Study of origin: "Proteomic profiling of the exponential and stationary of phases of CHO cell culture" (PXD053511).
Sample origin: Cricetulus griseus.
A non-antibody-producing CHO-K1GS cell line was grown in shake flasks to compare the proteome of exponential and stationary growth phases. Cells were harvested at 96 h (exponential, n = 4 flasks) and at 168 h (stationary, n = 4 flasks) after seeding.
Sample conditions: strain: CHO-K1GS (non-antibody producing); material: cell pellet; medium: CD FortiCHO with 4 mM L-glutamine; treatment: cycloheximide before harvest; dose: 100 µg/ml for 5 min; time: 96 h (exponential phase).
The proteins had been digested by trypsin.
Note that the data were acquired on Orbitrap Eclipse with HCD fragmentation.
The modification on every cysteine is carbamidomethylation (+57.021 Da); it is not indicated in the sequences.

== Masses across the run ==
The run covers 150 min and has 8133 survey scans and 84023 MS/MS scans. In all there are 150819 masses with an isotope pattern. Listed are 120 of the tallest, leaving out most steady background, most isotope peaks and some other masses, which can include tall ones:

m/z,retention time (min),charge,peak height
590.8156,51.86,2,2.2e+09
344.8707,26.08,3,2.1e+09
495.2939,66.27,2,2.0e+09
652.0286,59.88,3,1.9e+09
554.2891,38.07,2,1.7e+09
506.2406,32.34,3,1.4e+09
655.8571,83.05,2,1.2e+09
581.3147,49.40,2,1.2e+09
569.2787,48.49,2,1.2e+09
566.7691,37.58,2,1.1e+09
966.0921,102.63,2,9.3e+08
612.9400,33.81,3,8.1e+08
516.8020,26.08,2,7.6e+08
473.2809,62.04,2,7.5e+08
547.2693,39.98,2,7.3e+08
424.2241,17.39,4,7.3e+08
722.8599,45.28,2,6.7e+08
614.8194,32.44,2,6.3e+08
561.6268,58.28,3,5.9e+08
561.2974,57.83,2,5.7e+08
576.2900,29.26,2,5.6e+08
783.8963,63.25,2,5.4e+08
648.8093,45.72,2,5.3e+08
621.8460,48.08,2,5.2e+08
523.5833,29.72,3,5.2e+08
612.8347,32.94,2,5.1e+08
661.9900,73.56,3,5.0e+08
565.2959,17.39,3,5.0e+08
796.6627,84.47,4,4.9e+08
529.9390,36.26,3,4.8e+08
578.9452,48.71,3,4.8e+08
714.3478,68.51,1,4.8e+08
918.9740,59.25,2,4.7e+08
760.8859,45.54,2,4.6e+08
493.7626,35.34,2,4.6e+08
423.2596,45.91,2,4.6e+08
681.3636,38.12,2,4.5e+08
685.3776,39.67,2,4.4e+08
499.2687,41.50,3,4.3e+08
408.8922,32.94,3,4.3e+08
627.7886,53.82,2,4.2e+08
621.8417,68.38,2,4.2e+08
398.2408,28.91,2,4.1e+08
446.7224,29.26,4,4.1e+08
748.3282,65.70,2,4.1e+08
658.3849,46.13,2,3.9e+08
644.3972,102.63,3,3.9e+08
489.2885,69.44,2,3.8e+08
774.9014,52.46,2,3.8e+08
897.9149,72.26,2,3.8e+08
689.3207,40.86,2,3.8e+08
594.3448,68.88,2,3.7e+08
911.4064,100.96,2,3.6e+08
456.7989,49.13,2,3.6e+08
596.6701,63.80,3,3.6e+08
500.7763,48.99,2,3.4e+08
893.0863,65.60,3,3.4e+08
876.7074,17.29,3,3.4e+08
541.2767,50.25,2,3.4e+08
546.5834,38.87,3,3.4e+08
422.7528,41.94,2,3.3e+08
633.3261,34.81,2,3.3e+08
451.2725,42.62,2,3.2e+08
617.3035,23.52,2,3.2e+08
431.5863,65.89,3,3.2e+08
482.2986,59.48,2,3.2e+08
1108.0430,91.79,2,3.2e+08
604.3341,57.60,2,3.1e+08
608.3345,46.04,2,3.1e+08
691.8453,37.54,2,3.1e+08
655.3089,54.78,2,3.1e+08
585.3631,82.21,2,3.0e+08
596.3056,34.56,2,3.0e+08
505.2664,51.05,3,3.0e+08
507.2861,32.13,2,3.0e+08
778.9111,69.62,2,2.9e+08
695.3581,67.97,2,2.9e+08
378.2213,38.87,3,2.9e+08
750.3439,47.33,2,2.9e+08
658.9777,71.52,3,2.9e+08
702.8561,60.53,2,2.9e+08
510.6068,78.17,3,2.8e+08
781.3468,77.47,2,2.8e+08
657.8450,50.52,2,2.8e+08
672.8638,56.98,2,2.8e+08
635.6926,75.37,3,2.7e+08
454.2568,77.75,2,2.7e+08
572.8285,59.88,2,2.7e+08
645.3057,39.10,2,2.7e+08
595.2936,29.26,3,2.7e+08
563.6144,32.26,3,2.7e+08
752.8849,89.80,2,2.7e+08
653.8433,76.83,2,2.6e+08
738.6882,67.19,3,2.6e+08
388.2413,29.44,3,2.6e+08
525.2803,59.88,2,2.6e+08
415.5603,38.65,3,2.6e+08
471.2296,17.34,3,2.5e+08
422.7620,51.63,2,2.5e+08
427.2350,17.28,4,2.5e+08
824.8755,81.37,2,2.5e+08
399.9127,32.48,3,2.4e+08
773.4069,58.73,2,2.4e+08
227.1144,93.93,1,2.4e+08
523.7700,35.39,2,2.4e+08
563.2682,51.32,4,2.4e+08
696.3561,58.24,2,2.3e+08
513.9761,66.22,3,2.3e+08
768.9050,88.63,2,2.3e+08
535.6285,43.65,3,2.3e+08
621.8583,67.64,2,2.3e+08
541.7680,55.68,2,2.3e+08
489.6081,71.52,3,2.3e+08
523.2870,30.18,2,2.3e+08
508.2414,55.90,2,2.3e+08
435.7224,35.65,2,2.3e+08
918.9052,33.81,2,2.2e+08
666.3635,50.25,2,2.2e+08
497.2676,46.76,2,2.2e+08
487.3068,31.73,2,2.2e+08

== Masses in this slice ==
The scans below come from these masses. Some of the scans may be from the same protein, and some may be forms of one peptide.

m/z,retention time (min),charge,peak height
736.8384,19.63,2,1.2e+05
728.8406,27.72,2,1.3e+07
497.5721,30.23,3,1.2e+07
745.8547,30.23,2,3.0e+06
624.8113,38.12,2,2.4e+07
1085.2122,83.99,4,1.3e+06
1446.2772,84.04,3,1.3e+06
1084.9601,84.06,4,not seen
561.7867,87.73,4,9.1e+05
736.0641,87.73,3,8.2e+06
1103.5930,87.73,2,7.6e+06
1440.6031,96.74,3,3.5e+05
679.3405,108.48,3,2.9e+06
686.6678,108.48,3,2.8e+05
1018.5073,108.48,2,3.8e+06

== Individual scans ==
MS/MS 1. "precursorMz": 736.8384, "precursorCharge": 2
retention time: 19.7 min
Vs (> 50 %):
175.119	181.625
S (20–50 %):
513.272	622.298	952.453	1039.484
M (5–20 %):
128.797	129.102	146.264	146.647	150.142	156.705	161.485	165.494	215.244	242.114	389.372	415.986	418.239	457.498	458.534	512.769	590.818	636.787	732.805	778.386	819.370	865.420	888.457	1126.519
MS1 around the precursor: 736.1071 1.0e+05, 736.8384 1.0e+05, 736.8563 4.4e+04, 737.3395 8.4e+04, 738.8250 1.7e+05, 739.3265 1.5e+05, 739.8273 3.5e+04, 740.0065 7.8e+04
Top candidate: ATSSSSSSGVGM[Oxidation]SVGR
Confidence: 99%
Source protein: Lamin-B2 (Lmnb2, A0A9J7G319)
Marked peaks: 175.119: y1; 242.114: b3-H2O; 418.239: y4; 622.298: y6; 778.386: y8; 865.420: y9; 888.457: y10-CH4SO; 952.453: y10; 1039.484: y11; 1126.519: y12

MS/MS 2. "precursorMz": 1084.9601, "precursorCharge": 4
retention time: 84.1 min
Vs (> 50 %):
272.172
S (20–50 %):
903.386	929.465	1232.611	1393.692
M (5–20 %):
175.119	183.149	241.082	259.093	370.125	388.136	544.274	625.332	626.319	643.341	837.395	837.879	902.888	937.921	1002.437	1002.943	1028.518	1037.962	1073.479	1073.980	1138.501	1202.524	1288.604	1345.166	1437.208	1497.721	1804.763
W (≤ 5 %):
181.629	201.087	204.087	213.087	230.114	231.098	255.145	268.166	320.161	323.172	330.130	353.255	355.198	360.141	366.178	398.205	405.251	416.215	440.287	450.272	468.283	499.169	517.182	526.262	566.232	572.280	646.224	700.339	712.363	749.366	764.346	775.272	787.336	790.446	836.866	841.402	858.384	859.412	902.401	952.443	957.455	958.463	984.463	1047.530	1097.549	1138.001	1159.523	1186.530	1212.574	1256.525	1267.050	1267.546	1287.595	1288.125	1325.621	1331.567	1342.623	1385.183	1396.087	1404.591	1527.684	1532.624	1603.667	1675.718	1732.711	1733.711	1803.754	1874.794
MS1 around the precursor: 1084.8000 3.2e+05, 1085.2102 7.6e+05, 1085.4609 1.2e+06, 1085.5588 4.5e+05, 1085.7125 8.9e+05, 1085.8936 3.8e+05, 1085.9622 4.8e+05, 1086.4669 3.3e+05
Top candidate: QTSVQVSENGEEEEEEEEEAAEAEFGEEDLFHQQGDPR
Confidence: 99%
Source protein: Lamin-B2 (Lmnb2, A0A9J7G319)
Marked peaks: 175.119: y1; 201.087: internal EA; 213.087: b2-NH3; 230.114: b2; 231.098: internal EE-CO; 241.082: internal EE-H2O; 255.145: y2-NH3; 259.093: internal EE; 272.172: y2; 330.130: internal EEA; 370.125: internal EEE-H2O; 388.136: internal EEE; 398.205: b4-H2O; 416.215: b4; 517.182: internal EEEE; 526.262: b5-H2O; 544.274: b5; 572.280: y5; 625.332: b6-H2O; 626.319: b6-NH3; 643.341: b6; 700.339: y6; 712.363: b7-H2O; 764.346: y13++; 837.395: y7; 837.879: y14++; 841.402: b8-H2O; 859.412: b8; 902.401: y15++; 937.921: y16++; 984.463: y8; 1002.437: y17++; 1002.943: y17++ isotope; 1037.962: y18++; 1073.479: y19++; 1073.980: y19++ isotope; 1097.549: y9; 1138.001: y20++; 1138.501: y20++ isotope; 1159.523: b11; 1202.524: y21++; 1212.574: y10; 1267.050: y22++; 1267.546: y22++ isotope; 1331.567: y23++; 1396.087: y24++; 1527.684: y13

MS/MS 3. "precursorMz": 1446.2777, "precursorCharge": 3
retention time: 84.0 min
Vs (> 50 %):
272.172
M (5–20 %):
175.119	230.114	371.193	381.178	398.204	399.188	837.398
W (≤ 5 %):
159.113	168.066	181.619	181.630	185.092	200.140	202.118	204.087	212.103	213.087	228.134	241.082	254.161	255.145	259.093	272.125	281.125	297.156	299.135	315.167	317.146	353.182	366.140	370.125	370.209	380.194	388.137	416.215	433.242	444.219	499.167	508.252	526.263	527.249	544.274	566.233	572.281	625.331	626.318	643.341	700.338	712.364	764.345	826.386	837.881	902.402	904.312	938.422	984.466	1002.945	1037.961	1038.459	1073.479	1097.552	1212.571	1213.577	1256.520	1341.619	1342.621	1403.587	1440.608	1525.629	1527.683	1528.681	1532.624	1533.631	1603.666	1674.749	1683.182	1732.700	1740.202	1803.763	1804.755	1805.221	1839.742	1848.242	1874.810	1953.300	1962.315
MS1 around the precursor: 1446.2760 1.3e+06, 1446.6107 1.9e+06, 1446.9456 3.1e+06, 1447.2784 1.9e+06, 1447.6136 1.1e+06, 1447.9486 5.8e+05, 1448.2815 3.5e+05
The same neutral mass as scan 2, at another charge and at about the same time. The peaks in common include that scan's y9, y10, y13, y13++, y14++, y15++, y18++ and y19++.
Top candidate: QTSVQVSENGEEEEEEEEEAAEAEFGEEDLFHQQGDPR
Confidence: 99%
Source protein: Lamin-B2 (Lmnb2, A0A9J7G319)
Marked peaks: 175.119: y1; 200.140: internal VQ-CO; 202.118: a2; 212.103: b2-H2O; 213.087: b2-NH3; 228.134: internal VQ; 230.114: b2; 241.082: internal EE-H2O; 254.161: y2-H2O; 255.145: y2-NH3; 259.093: internal EE; 272.125: internal EAA; 272.172: y2; 297.156: internal SVQ-H2O; 299.135: b3-H2O; 315.167: internal SVQ; 317.146: b3; 370.125: internal EEE-H2O; 388.137: internal EEE; 398.204: b4-H2O; 399.188: b4-NH3; 416.215: b4; 444.219: y4; 526.263: b5-H2O; 527.249: b5-NH3; 544.274: b5; 572.281: y5; 625.331: b6-H2O; 626.318: b6-NH3; 643.341: b6; 700.338: y6; 712.364: b7-H2O; 764.345: y13++; 837.398: y7; 837.881: y14++; 902.402: y15++; 984.466: y8; 1037.961: y18++; 1038.459: y18++ isotope; 1073.479: y19++; 1097.552: y9; 1212.571: y10; 1213.577: y10 isotope; 1341.619: y11; 1342.621: y11 isotope; 1403.587: y37+++; 1440.608: prec-NH3+++; 1527.683: y13; 1528.681: y13 isotope; 1674.749: y14

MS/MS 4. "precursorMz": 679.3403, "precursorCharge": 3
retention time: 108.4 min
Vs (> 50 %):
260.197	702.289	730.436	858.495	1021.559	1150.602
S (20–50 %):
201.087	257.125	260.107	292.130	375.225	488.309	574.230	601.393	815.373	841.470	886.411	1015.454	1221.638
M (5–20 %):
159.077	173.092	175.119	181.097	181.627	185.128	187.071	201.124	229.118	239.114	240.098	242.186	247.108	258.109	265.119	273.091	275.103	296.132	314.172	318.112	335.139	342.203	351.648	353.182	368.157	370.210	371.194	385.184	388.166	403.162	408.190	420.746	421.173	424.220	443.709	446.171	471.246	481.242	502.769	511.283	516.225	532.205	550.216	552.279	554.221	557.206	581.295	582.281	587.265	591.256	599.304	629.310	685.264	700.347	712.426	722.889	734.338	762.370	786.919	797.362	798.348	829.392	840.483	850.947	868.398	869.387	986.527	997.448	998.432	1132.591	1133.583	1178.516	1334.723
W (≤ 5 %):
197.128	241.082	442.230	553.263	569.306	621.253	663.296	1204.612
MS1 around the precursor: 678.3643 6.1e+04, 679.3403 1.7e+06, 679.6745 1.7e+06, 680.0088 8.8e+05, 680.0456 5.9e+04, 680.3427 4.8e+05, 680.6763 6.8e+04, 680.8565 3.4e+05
Top candidate: DAMQQQLAEYQELLDIK
Confidence: 99%
Source protein: Lamin-B2 (Lmnb2, A0A9J7G319)
Marked peaks: 159.077: a2; 173.092: internal AE-CO; 185.128: internal LA; 187.071: b2; 201.087: internal AE; 201.124: internal LD-CO; 229.118: internal LD; 240.098: internal QE-H2O; 242.186: y2-H2O; 257.125: internal QQ; 258.109: internal QE; 260.107: internal MQ; 260.197: y2; 292.130: internal YQ; 314.172: internal LAE; 318.112: b3; 342.203: internal LLD; 353.182: internal QEL-H2O; 370.210: internal QQL; 371.194: internal QEL; 375.225: y3; 385.184: internal QQQ; 388.166: internal MQQ; 403.162: internal EYQ-H2O; 420.746: y7-H2O++; 421.173: internal EYQ; 442.230: internal QLAE; 446.171: b4; 471.246: internal ELLD; 488.309: y4; 502.769: y8-NH3++; 511.283: y8++; 516.225: internal MQQQ; 550.216: internal EYQE; 557.206: b5-NH3; 574.230: b5; 601.393: y5; 685.264: b6-NH3; 702.289: b6; 712.426: y6-H2O; 722.889: y12-H2O++; 730.436: y6; 786.919: y13-H2O++; 797.362: b7-H2O; 798.348: b7-NH3; 815.373: b7; 840.483: y7-H2O; 841.470: y7-NH3; 850.947: y14-H2O++; 858.495: y7; 868.398: b8-H2O; 869.387: b8-NH3; 886.411: b8; 997.448: b9-H2O; 998.432: b9-NH3; 1015.454: b9; 1021.559: y8; 1132.591: y9-H2O; 1133.583: y9-NH3; 1150.602: y9; 1178.516: b10; 1204.612: y10-NH3; 1221.638: y10; 1334.723: y11

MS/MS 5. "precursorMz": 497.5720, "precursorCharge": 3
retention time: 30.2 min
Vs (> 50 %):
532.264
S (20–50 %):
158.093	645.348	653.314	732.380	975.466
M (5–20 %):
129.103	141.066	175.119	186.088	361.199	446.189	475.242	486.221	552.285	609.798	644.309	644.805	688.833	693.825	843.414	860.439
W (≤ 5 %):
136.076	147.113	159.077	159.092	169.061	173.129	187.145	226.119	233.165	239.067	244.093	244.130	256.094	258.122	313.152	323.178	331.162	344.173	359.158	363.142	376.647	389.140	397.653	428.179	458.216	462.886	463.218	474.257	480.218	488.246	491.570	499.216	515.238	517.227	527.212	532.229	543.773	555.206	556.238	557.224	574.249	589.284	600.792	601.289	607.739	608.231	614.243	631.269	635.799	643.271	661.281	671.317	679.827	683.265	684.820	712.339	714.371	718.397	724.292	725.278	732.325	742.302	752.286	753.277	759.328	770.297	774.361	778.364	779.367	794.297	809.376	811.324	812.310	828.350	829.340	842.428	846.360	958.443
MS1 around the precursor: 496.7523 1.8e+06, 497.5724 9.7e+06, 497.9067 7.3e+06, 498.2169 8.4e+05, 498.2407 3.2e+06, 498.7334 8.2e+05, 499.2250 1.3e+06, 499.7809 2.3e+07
Top candidate: NASDKDQSLGNWR
Confidence: 99%
Source protein: Lamin-B2 (Lmnb2, A0A9J7G319)
Marked peaks: 141.066: internal AS-H2O; 158.093: a2; 159.077: internal AS; 159.092: imm W; 169.061: b2-NH3; 175.119: y1; 186.088: b2; 244.093: internal DQ; 244.130: internal DK; 256.094: b3-NH3; 258.122: y4-NH3++; 313.152: internal SDK-H2O; 323.178: y5++; 331.162: internal SDK; 344.173: y2-NH3; 359.158: internal DKD; 361.199: y2; 446.189: internal SDKD; 458.216: y3-NH3; 475.242: y3; 491.570: prec-H2O+++; 499.216: b5-NH3; 515.238: y4-NH3; 532.264: y4; 543.773: y9-NH3++; 552.285: y9++; 600.792: y10-H2O++; 601.289: y10-NH3++; 609.798: y10++; 614.243: b6-NH3; 631.269: b6; 644.309: y11-H2O++; 644.805: y11-NH3++; 645.348: y5; 653.314: y11++; 679.827: y12-H2O++; 688.833: y12++; 714.371: y6-H2O; 732.380: y6; 742.302: b7-NH3; 759.328: b7; 828.350: b8-H2O; 829.340: b8-NH3; 842.428: y7-H2O; 843.414: y7-NH3; 846.360: b8; 860.439: y7; 958.443: y8-NH3; 975.466: y8

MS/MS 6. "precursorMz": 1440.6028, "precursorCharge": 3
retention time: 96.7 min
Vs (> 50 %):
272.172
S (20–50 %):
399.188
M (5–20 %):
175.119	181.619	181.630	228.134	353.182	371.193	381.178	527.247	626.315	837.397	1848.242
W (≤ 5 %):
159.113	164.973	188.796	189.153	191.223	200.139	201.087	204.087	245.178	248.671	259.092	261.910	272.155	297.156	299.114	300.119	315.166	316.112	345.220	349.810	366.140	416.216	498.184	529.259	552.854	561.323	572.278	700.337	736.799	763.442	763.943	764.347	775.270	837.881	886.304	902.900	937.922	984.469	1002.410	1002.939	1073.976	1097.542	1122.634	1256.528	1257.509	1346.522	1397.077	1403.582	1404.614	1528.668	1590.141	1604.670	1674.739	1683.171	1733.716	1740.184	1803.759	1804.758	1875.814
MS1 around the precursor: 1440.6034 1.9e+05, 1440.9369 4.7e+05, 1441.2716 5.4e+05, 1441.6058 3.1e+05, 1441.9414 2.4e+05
Compared with scan 3, the neutral mass is about 17.02 Da lighter. Shared peaks include that scan's y6, y7, y8, y9, y13++, y14, y14++ and y37+++. Shifted by that mass: scan 3's b3 to 300.119, b4 to 399.188, b5 to 527.247, b6 to 626.315.
Top candidate: [Gln->pyro-Glu]-QTSVQVSENGEEEEEEEEEAAEAEFGEEDLFHQQGDPR
Confidence: 90%
Source protein: Lamin-B2 (Lmnb2, A0A9J7G319)
Marked peaks: 175.119: y1; 200.139: internal VQ-CO; 201.087: internal EA; 228.134: internal VQ; 259.092: internal EE; 272.172: y2; 297.156: internal SVQ-H2O; 300.119: b3; 315.166: internal SVQ; 316.112: internal GEE; 371.193: a4; 381.178: b4-H2O; 399.188: b4; 416.216: internal TSVQ; 527.247: b5; 572.278: y5; 626.315: b6; 700.337: y6; 764.347: y13++; 837.397: y7; 837.881: y14++; 937.922: y16++; 984.469: y8; 1097.542: y9; 1403.582: y37+++; 1674.739: y14

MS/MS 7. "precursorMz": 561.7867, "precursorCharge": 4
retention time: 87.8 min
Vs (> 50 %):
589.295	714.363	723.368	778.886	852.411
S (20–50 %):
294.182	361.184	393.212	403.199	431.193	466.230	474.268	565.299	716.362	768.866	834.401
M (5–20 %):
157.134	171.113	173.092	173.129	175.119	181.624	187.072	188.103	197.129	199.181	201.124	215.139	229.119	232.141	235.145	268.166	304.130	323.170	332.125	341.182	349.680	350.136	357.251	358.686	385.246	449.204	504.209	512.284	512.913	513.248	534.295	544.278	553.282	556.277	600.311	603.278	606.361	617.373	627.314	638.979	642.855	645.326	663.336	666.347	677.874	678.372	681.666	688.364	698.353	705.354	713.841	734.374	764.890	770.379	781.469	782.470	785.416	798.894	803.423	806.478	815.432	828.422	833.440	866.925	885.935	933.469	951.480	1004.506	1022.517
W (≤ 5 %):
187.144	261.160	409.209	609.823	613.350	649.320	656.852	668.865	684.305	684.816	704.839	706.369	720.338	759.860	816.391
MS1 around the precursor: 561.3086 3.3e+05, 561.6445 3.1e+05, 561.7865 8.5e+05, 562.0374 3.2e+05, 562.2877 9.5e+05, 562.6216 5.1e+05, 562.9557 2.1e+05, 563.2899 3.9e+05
Top candidate: LAQQAPVPAVVSIDEVDLEGR with a calcium ion in place of two protons (+37.947 Da); the site is not settled
Confidence: 40%
Source protein: Lamin-B2 (Lmnb2, A0A9J7G319), if the peptide is right
Marked peaks: 157.134: a2; 175.119: y1; 232.141: y2; 361.184: y3; 409.209: y7++; 474.268: y4; 512.284: b5; 589.295: y5; 684.816: y12++; 688.364: y6; 720.338: y13++; 759.860: y14-H2O++; 768.866: y14++; 866.925: y16++

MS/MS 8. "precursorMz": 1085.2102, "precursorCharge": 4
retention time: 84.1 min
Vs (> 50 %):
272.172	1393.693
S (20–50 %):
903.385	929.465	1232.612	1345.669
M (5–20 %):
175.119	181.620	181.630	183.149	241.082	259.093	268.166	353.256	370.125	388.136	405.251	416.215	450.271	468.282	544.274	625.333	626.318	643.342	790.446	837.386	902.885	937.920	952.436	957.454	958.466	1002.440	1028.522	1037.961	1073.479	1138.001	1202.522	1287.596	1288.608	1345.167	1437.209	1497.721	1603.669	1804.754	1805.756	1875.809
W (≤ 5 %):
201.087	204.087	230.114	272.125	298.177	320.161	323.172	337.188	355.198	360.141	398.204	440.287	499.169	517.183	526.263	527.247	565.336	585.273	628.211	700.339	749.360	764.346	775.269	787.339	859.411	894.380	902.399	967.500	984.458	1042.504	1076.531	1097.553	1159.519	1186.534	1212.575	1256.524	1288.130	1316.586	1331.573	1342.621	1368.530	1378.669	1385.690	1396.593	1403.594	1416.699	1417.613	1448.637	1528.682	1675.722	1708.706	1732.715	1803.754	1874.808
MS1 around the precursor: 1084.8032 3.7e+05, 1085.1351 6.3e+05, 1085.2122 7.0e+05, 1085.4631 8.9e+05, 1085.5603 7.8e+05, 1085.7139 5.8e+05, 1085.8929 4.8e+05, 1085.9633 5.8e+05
Top candidate: QTSVQVSENGEEEEEEEEEAAEAEFGEEDLFHQQGDPR selected as M+1
Confidence: 99%
Source protein: Lamin-B2 (Lmnb2, A0A9J7G319)
Marked peaks: 175.119: y1; 230.114: b2; 272.125: internal EAA; 272.172: y2; 370.125: internal EEE-H2O; 388.136: internal EEE; 398.204: b4-H2O; 416.215: b4; 526.263: b5-H2O; 527.247: b5-NH3; 544.274: b5; 625.333: b6-H2O; 626.318: b6-NH3; 643.342: b6; 700.339: y6; 764.346: y13++; 859.411: b8; 902.399: y15++; 937.920: y16++; 984.458: y8; 1002.440: y17++; 1037.961: y18++; 1073.479: y19++; 1097.553: y9; 1138.001: y20++; 1159.519: b11; 1202.522: y21++; 1212.575: y10; 1331.573: y23++; 1403.594: y37+++; 1417.613: b13; 1804.754: b16; 1805.756: b16 isotope

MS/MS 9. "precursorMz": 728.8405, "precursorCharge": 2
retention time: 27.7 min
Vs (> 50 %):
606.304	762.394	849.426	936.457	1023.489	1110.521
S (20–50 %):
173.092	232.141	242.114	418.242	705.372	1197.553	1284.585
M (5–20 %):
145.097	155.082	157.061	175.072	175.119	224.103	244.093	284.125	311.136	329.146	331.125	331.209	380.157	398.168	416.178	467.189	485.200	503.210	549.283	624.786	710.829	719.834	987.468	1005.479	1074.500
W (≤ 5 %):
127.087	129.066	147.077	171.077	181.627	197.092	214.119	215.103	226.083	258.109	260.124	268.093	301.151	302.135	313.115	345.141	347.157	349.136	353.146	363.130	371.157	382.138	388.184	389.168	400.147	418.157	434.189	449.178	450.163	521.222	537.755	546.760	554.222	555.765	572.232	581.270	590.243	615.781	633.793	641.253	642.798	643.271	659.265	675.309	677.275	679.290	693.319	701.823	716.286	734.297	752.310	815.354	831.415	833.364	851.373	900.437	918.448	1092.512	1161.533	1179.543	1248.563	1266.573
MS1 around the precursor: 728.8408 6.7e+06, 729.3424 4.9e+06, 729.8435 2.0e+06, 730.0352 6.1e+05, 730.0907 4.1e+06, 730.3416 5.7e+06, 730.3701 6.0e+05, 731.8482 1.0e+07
Relative to scan 1, this peptide measures about 16.00 Da lighter. Recurring here: that scan's y1 and y4. Moved by the same mass: that scan's y6 to 606.304, y8 to 762.394, y9 to 849.426, y10 to 936.457, y11 to 1023.489.
Top candidate: ATSSSSSSGVGMSVGR
Confidence: 99%
Source protein: Lamin-B2 (Lmnb2, A0A9J7G319)
Marked peaks: 145.097: a2; 147.077: internal SS-CO; 155.082: b2-H2O; 157.061: internal SS-H2O; 173.092: b2; 175.072: internal SS; 175.119: y1; 214.119: internal GVG; 232.141: y2; 242.114: b3-H2O; 260.124: b3; 301.151: internal SGVG; 329.146: b4-H2O; 331.209: y3; 347.157: b4; 349.136: internal SSSS; 416.178: b5-H2O; 418.242: y4; 434.189: b5; 503.210: b6-H2O; 521.222: b6; 546.760: y12-H2O++; 549.283: y5; 555.765: y12++; 590.243: b7-H2O; 606.304: y6; 633.793: y14-H2O++; 642.798: y14++; 677.275: b8-H2O; 693.319: y15++; 705.372: y7; 719.834: prec-H2O++; 734.297: b9-H2O; 752.310: b9; 762.394: y8; 831.415: y9-H2O; 833.364: b10-H2O; 849.426: y9; 851.373: b10; 918.448: y10-H2O; 936.457: y10; 1005.479: y11-H2O; 1023.489: y11; 1092.512: y12-H2O; 1110.521: y12; 1179.543: y13-H2O; 1197.553: y13; 1266.573: y14-H2O; 1284.585: y14

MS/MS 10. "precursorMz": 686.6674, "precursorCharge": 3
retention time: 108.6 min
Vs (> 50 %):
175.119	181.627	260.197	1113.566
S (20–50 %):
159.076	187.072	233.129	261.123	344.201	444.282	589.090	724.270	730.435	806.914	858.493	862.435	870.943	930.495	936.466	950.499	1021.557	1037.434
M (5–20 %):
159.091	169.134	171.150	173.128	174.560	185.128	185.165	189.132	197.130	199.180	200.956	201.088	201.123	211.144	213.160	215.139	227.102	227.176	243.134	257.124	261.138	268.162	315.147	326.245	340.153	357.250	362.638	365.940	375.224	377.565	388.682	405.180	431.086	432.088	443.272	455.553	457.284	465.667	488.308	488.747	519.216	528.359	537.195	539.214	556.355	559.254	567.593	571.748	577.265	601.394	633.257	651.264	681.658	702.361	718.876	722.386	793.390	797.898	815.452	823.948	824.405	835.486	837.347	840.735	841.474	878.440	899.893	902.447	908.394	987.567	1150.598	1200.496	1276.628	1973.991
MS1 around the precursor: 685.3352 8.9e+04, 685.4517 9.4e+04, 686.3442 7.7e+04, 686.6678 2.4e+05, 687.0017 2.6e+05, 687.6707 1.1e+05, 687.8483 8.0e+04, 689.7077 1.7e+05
Top candidate: unassigned

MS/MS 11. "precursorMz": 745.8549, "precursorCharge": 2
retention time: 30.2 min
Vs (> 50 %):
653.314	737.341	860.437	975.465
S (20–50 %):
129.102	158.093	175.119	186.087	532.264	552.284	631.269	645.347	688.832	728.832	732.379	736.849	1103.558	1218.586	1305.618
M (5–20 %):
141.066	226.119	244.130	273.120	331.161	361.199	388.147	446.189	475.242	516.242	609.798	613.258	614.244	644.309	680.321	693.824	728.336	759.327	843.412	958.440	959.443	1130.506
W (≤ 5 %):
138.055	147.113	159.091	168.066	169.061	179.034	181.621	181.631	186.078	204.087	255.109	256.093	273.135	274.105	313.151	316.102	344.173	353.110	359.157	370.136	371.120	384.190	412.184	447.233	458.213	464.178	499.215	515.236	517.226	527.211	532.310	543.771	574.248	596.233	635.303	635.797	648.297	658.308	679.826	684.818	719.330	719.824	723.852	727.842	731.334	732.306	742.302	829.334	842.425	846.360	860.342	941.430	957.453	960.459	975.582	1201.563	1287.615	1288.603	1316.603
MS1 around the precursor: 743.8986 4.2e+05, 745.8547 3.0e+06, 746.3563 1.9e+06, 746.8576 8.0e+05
Same neutral mass as scan 5, in a different charge state and at about the same time. The peaks in common include that scan's y5, y6, y7, y8, y9++, y10++, y11++ and y12++.
Top candidate: NASDKDQSLGNWR
Confidence: 99%
Source protein: Lamin-B2 (Lmnb2, A0A9J7G319)
Marked peaks: 158.093: a2; 159.091: imm W; 169.061: b2-NH3; 175.119: y1; 186.087: b2; 244.130: internal DK; 255.109: b3-H2O; 256.093: b3-NH3; 273.120: b3; 274.105: internal ASD; 313.151: internal SDK-H2O; 331.161: internal SDK; 344.173: y2-NH3; 359.157: internal DKD; 361.199: y2; 370.136: b4-H2O; 371.120: b4-NH3; 388.147: b4; 446.189: internal SDKD; 458.213: y3-NH3; 475.242: y3; 499.215: b5-NH3; 515.236: y4-NH3; 516.242: b5; 532.264: y4; 543.771: y9-NH3++; 552.284: y9++; 609.798: y10++; 613.258: b6-H2O; 614.244: b6-NH3; 631.269: b6; 644.309: y11-H2O++; 645.347: y5; 653.314: y11++; 679.826: y12-H2O++; 680.321: y12-NH3++; 688.832: y12++; 731.334: a7; 732.379: y6; 736.849: prec-H2O++; 737.341: prec-NH3++; 742.302: b7-NH3; 759.327: b7; 829.334: b8-NH3; 842.425: y7-H2O; 843.412: y7-NH3; 846.360: b8; 860.437: y7; 941.430: b9-H2O; 957.453: y8-H2O; 958.440: y8-NH3; 959.443: b9; 975.465: y8; 1103.558: y9; 1130.506: b11; 1201.563: y10-NH3; 1218.586: y10; 1287.615: y11-H2O; 1288.603: y11-NH3; 1305.618: y11

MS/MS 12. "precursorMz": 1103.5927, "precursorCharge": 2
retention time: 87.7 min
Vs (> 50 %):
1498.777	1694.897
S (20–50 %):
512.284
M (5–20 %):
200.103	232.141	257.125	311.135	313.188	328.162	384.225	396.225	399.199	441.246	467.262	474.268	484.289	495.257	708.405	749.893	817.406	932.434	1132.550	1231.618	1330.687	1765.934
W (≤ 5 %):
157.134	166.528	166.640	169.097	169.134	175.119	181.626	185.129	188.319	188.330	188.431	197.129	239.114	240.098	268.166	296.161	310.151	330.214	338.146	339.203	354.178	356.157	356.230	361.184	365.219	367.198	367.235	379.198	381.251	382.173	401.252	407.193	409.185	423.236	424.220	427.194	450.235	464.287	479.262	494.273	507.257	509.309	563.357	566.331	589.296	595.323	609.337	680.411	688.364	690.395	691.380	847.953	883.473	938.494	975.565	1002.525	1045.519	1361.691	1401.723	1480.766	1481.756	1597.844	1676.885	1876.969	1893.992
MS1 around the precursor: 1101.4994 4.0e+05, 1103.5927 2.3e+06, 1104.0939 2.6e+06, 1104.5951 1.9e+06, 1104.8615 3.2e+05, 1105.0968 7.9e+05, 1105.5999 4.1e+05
Top candidate: LAQQAPVPAVVSIDEVDLEGR
Confidence: 99%
Source protein: Lamin-B2 (Lmnb2, A0A9J7G319)
Marked peaks: 157.134: a2; 169.097: internal AP; 169.134: internal PV-CO; 175.119: y1; 185.129: b2; 197.129: internal PV; 200.103: internal AQ; 232.141: y2; 257.125: internal QQ; 268.166: internal APV; 296.161: b3-NH3; 313.188: b3; 328.162: internal AQQ; 361.184: y3; 365.219: internal APVP; 367.235: internal VPAV; 396.225: internal QAPV; 399.199: internal AQQA; 423.236: b4-H2O; 424.220: b4-NH3; 441.246: b4; 464.287: internal PVPAV; 474.268: y4; 484.289: a5; 494.273: b5-H2O; 495.257: b5-NH3; 512.284: b5; 563.357: internal PVPAVV; 589.296: y5; 609.337: b6; 680.411: a7; 688.364: y6; 690.395: b7-H2O; 691.380: b7-NH3; 708.405: b7; 749.893: y14++; 817.406: y7; 847.953: y16++; 883.473: y17++; 932.434: y8; 938.494: y18-H2O++; 975.565: b10; 1002.525: y19-H2O++; 1045.519: y9; 1132.550: y10; 1231.618: y11; 1330.687: y12; 1401.723: y13; 1480.766: y14-H2O; 1481.756: y14-NH3; 1498.777: y14; 1597.844: y15; 1676.885: y16-H2O; 1694.897: y16; 1765.934: y17; 1876.969: y18-NH3; 1893.992: y18

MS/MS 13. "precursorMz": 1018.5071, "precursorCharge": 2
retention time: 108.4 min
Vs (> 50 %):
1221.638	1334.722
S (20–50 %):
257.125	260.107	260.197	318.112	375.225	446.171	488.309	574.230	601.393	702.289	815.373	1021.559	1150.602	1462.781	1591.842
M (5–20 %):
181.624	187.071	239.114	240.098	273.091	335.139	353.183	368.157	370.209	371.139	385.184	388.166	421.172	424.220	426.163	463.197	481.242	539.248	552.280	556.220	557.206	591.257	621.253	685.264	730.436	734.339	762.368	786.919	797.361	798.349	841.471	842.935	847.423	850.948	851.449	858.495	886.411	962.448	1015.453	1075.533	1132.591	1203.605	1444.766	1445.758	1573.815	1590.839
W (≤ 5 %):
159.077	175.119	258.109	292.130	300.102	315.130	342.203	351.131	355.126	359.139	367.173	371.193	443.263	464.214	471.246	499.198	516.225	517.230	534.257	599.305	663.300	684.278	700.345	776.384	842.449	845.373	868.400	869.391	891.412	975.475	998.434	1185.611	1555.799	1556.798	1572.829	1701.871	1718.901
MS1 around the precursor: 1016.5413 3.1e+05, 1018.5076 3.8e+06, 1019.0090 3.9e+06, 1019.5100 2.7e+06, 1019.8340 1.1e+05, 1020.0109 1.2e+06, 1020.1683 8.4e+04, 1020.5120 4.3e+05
The same neutral mass as scan 4, at another charge and at about the same time. Shared peaks include scan 4's y4, y5, y6, y7, y8, y9, y10 and y11.
Top candidate: DAMQQQLAEYQELLDIK
Confidence: 99%
Source protein: Lamin-B2 (Lmnb2, A0A9J7G319)
Marked peaks: 159.077: a2; 187.071: b2; 240.098: internal QE-H2O; 257.125: internal QQ; 258.109: internal QE; 260.107: internal MQ; 260.197: y2; 292.130: internal YQ; 300.102: b3-H2O; 318.112: b3; 342.203: internal LLD; 353.183: internal QEL-H2O; 370.209: internal QQL; 371.193: internal QEL; 375.225: y3; 385.184: internal QQQ; 388.166: internal MQQ; 421.172: internal EYQ; 446.171: b4; 471.246: internal ELLD; 488.309: y4; 516.225: internal MQQQ; 534.257: internal YQEL; 556.220: b5-H2O; 557.206: b5-NH3; 574.230: b5; 601.393: y5; 684.278: b6-H2O; 685.264: b6-NH3; 702.289: b6; 730.436: y6; 786.919: y13-H2O++; 797.361: b7-H2O; 798.349: b7-NH3; 815.373: b7; 841.471: y7-NH3; 850.948: y14-H2O++; 851.449: y14-H2O++ isotope; 858.495: y7; 868.400: b8-H2O; 869.391: b8-NH3; 886.411: b8; 998.434: b9-NH3; 1015.453: b9; 1021.559: y8; 1132.591: y9-H2O; 1150.602: y9; 1221.638: y10; 1334.722: y11; 1444.766: y12-H2O; 1445.758: y12-NH3; 1462.781: y12; 1572.829: y13-H2O; 1573.815: y13-NH3; 1590.839: y13; 1591.842: y13 isotope; 1701.871: y14-NH3; 1718.901: y14

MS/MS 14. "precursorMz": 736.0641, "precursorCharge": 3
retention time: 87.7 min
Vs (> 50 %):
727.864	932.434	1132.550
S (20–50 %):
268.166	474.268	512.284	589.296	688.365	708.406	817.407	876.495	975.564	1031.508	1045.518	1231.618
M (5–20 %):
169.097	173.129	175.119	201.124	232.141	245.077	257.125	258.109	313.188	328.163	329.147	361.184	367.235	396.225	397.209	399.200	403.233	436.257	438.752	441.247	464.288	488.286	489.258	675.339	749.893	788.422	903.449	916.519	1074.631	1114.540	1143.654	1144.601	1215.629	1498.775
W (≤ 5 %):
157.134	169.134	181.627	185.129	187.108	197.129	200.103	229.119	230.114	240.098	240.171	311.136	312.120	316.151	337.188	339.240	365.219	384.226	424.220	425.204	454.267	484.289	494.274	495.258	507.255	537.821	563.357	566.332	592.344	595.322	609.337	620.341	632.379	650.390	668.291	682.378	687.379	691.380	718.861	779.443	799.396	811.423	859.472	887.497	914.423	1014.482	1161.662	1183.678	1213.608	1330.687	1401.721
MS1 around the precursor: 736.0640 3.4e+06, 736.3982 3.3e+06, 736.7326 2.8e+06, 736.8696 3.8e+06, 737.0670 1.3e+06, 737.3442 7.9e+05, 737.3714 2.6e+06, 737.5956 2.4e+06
The same neutral mass as scan 12, at another charge and at about the same time. Recurring here: that scan's y8, y9, y10, y11, y12, y13, y14 and y14++.
Top candidate: LAQQAPVPAVVSIDEVDLEGR
Confidence: 99%
Source protein: Lamin-B2 (Lmnb2, A0A9J7G319)
Marked peaks: 157.134: a2; 169.097: internal AP; 169.134: internal PV-CO; 173.129: internal SI-CO; 175.119: y1; 185.129: b2; 187.108: internal VS; 197.129: internal PV; 200.103: internal AQ; 201.124: internal SI; 229.119: internal ID; 232.141: y2; 245.077: internal DE; 257.125: internal QQ; 268.166: internal APV; 313.188: b3; 316.151: internal SID; 328.163: internal AQQ; 361.184: y3; 365.219: internal APVP; 367.235: internal VPAV; 396.225: internal QAPV; 399.200: internal AQQA; 424.220: b4-NH3; 441.247: b4; 454.267: internal PAVVS; 464.288: internal PVPAV; 474.268: y4; 484.289: a5; 494.274: b5-H2O; 495.258: b5-NH3; 512.284: b5; 563.357: internal PVPAVV; 589.296: y5; 609.337: b6; 688.365: y6; 691.380: b7-NH3; 708.406: b7; 749.893: y14++; 799.396: y7-H2O; 817.407: y7; 859.472: b9-NH3; 876.495: b9; 914.423: y8-H2O; 932.434: y8; 975.564: b10; 1045.518: y9; 1074.631: b11; 1114.540: y10-H2O; 1132.550: y10; 1143.654: b12-H2O; 1161.662: b12; 1213.608: y11-H2O; 1231.618: y11; 1330.687: y12; 1401.721: y13; 1498.775: y14

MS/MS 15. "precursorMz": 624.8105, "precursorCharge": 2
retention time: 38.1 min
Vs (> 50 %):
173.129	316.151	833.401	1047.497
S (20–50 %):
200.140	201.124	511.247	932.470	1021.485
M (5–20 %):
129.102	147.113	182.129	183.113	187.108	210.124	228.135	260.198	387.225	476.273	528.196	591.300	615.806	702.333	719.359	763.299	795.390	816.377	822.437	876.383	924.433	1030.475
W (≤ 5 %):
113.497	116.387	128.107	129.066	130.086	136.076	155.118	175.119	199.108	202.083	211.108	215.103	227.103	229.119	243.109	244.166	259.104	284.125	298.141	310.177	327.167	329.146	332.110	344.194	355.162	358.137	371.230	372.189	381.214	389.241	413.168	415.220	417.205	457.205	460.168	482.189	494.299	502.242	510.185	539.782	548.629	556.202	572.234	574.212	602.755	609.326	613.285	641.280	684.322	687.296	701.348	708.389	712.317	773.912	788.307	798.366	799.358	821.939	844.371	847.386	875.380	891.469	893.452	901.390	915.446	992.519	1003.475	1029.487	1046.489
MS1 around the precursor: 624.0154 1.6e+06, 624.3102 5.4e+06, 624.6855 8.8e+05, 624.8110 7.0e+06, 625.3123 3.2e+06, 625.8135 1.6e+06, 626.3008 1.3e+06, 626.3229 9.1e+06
Top candidate: QVPEGEDIAYK
Confidence: 99%
Source protein: Lamin-B2 (Lmnb2, A0A9J7G319)
Marked peaks: 129.102: y1-H2O; 130.086: y1-NH3; 136.076: imm Y; 147.113: y1; 200.140: a2; 210.124: b2-H2O; 211.108: b2-NH3; 228.135: b2; 284.125: internal PEG; 310.177: y2; 381.214: y3; 413.168: internal PEGE; 494.299: y4; 502.242: y9-H2O++; 511.247: b5; 528.196: internal PEGED; 609.326: y5; 615.806: prec-H2O++; 641.280: internal PEGEDI; 795.390: y7; 924.433: y8; 1003.475: y9-H2O; 1021.485: y9
Further peaks fit a co-eluting peptide: SLDVNQDSELK (2+), giving 201.124: b2; 260.198: y2; 316.151: b3; 389.241: y3; 415.220: b4; 476.273: y4; 591.300: y5; 719.359: y6; 833.401: y7; 932.470: y8; 1047.497: y9

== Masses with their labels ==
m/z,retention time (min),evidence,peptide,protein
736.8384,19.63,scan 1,ATSSSSSSGVGM[Oxidation]SVGR,Lmnb2
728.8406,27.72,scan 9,ATSSSSSSGVGMSVGR,Lmnb2
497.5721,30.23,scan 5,NASDKDQSLGNWR,Lmnb2
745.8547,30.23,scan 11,NASDKDQSLGNWR,Lmnb2
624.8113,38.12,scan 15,QVPEGEDIAYK,Lmnb2
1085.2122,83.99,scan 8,QTSVQVSENGEEEEEEEEEAAEAEFGEEDLFHQQGDPR selected as M+1,Lmnb2
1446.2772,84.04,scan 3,QTSVQVSENGEEEEEEEEEAAEAEFGEEDLFHQQGDPR,Lmnb2
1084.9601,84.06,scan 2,QTSVQVSENGEEEEEEEEEAAEAEFGEEDLFHQQGDPR,Lmnb2
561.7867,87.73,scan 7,LAQQAPVPAVVSIDEVDLEGR + a calcium ion in place of two protons (+37.947 Da) (site open) (only a guess),"Lmnb2, if the peptide is right"
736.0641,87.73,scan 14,LAQQAPVPAVVSIDEVDLEGR,Lmnb2
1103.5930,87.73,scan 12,LAQQAPVPAVVSIDEVDLEGR,Lmnb2
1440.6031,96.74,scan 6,[Gln->pyro-Glu]-QTSVQVSENGEEEEEEEEEAAEAEFGEEDLFHQQGDPR,Lmnb2
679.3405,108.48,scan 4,DAMQQQLAEYQELLDIK,Lmnb2
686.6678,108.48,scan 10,unknown,-
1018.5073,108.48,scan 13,DAMQQQLAEYQELLDIK,Lmnb2

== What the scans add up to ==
- Scans 1, 2, 3, 4, 5, 6, 8, 9, 11, 12, 13, 14 and 15: 6 peptides of Lamin-B2 (Lmnb2, A0A9J7G319). These scans cover residues 400-416, 452-467, 498-518, 524-536, 540-550 and 613-650 of its 659 residues. Scan 7 may belong here too.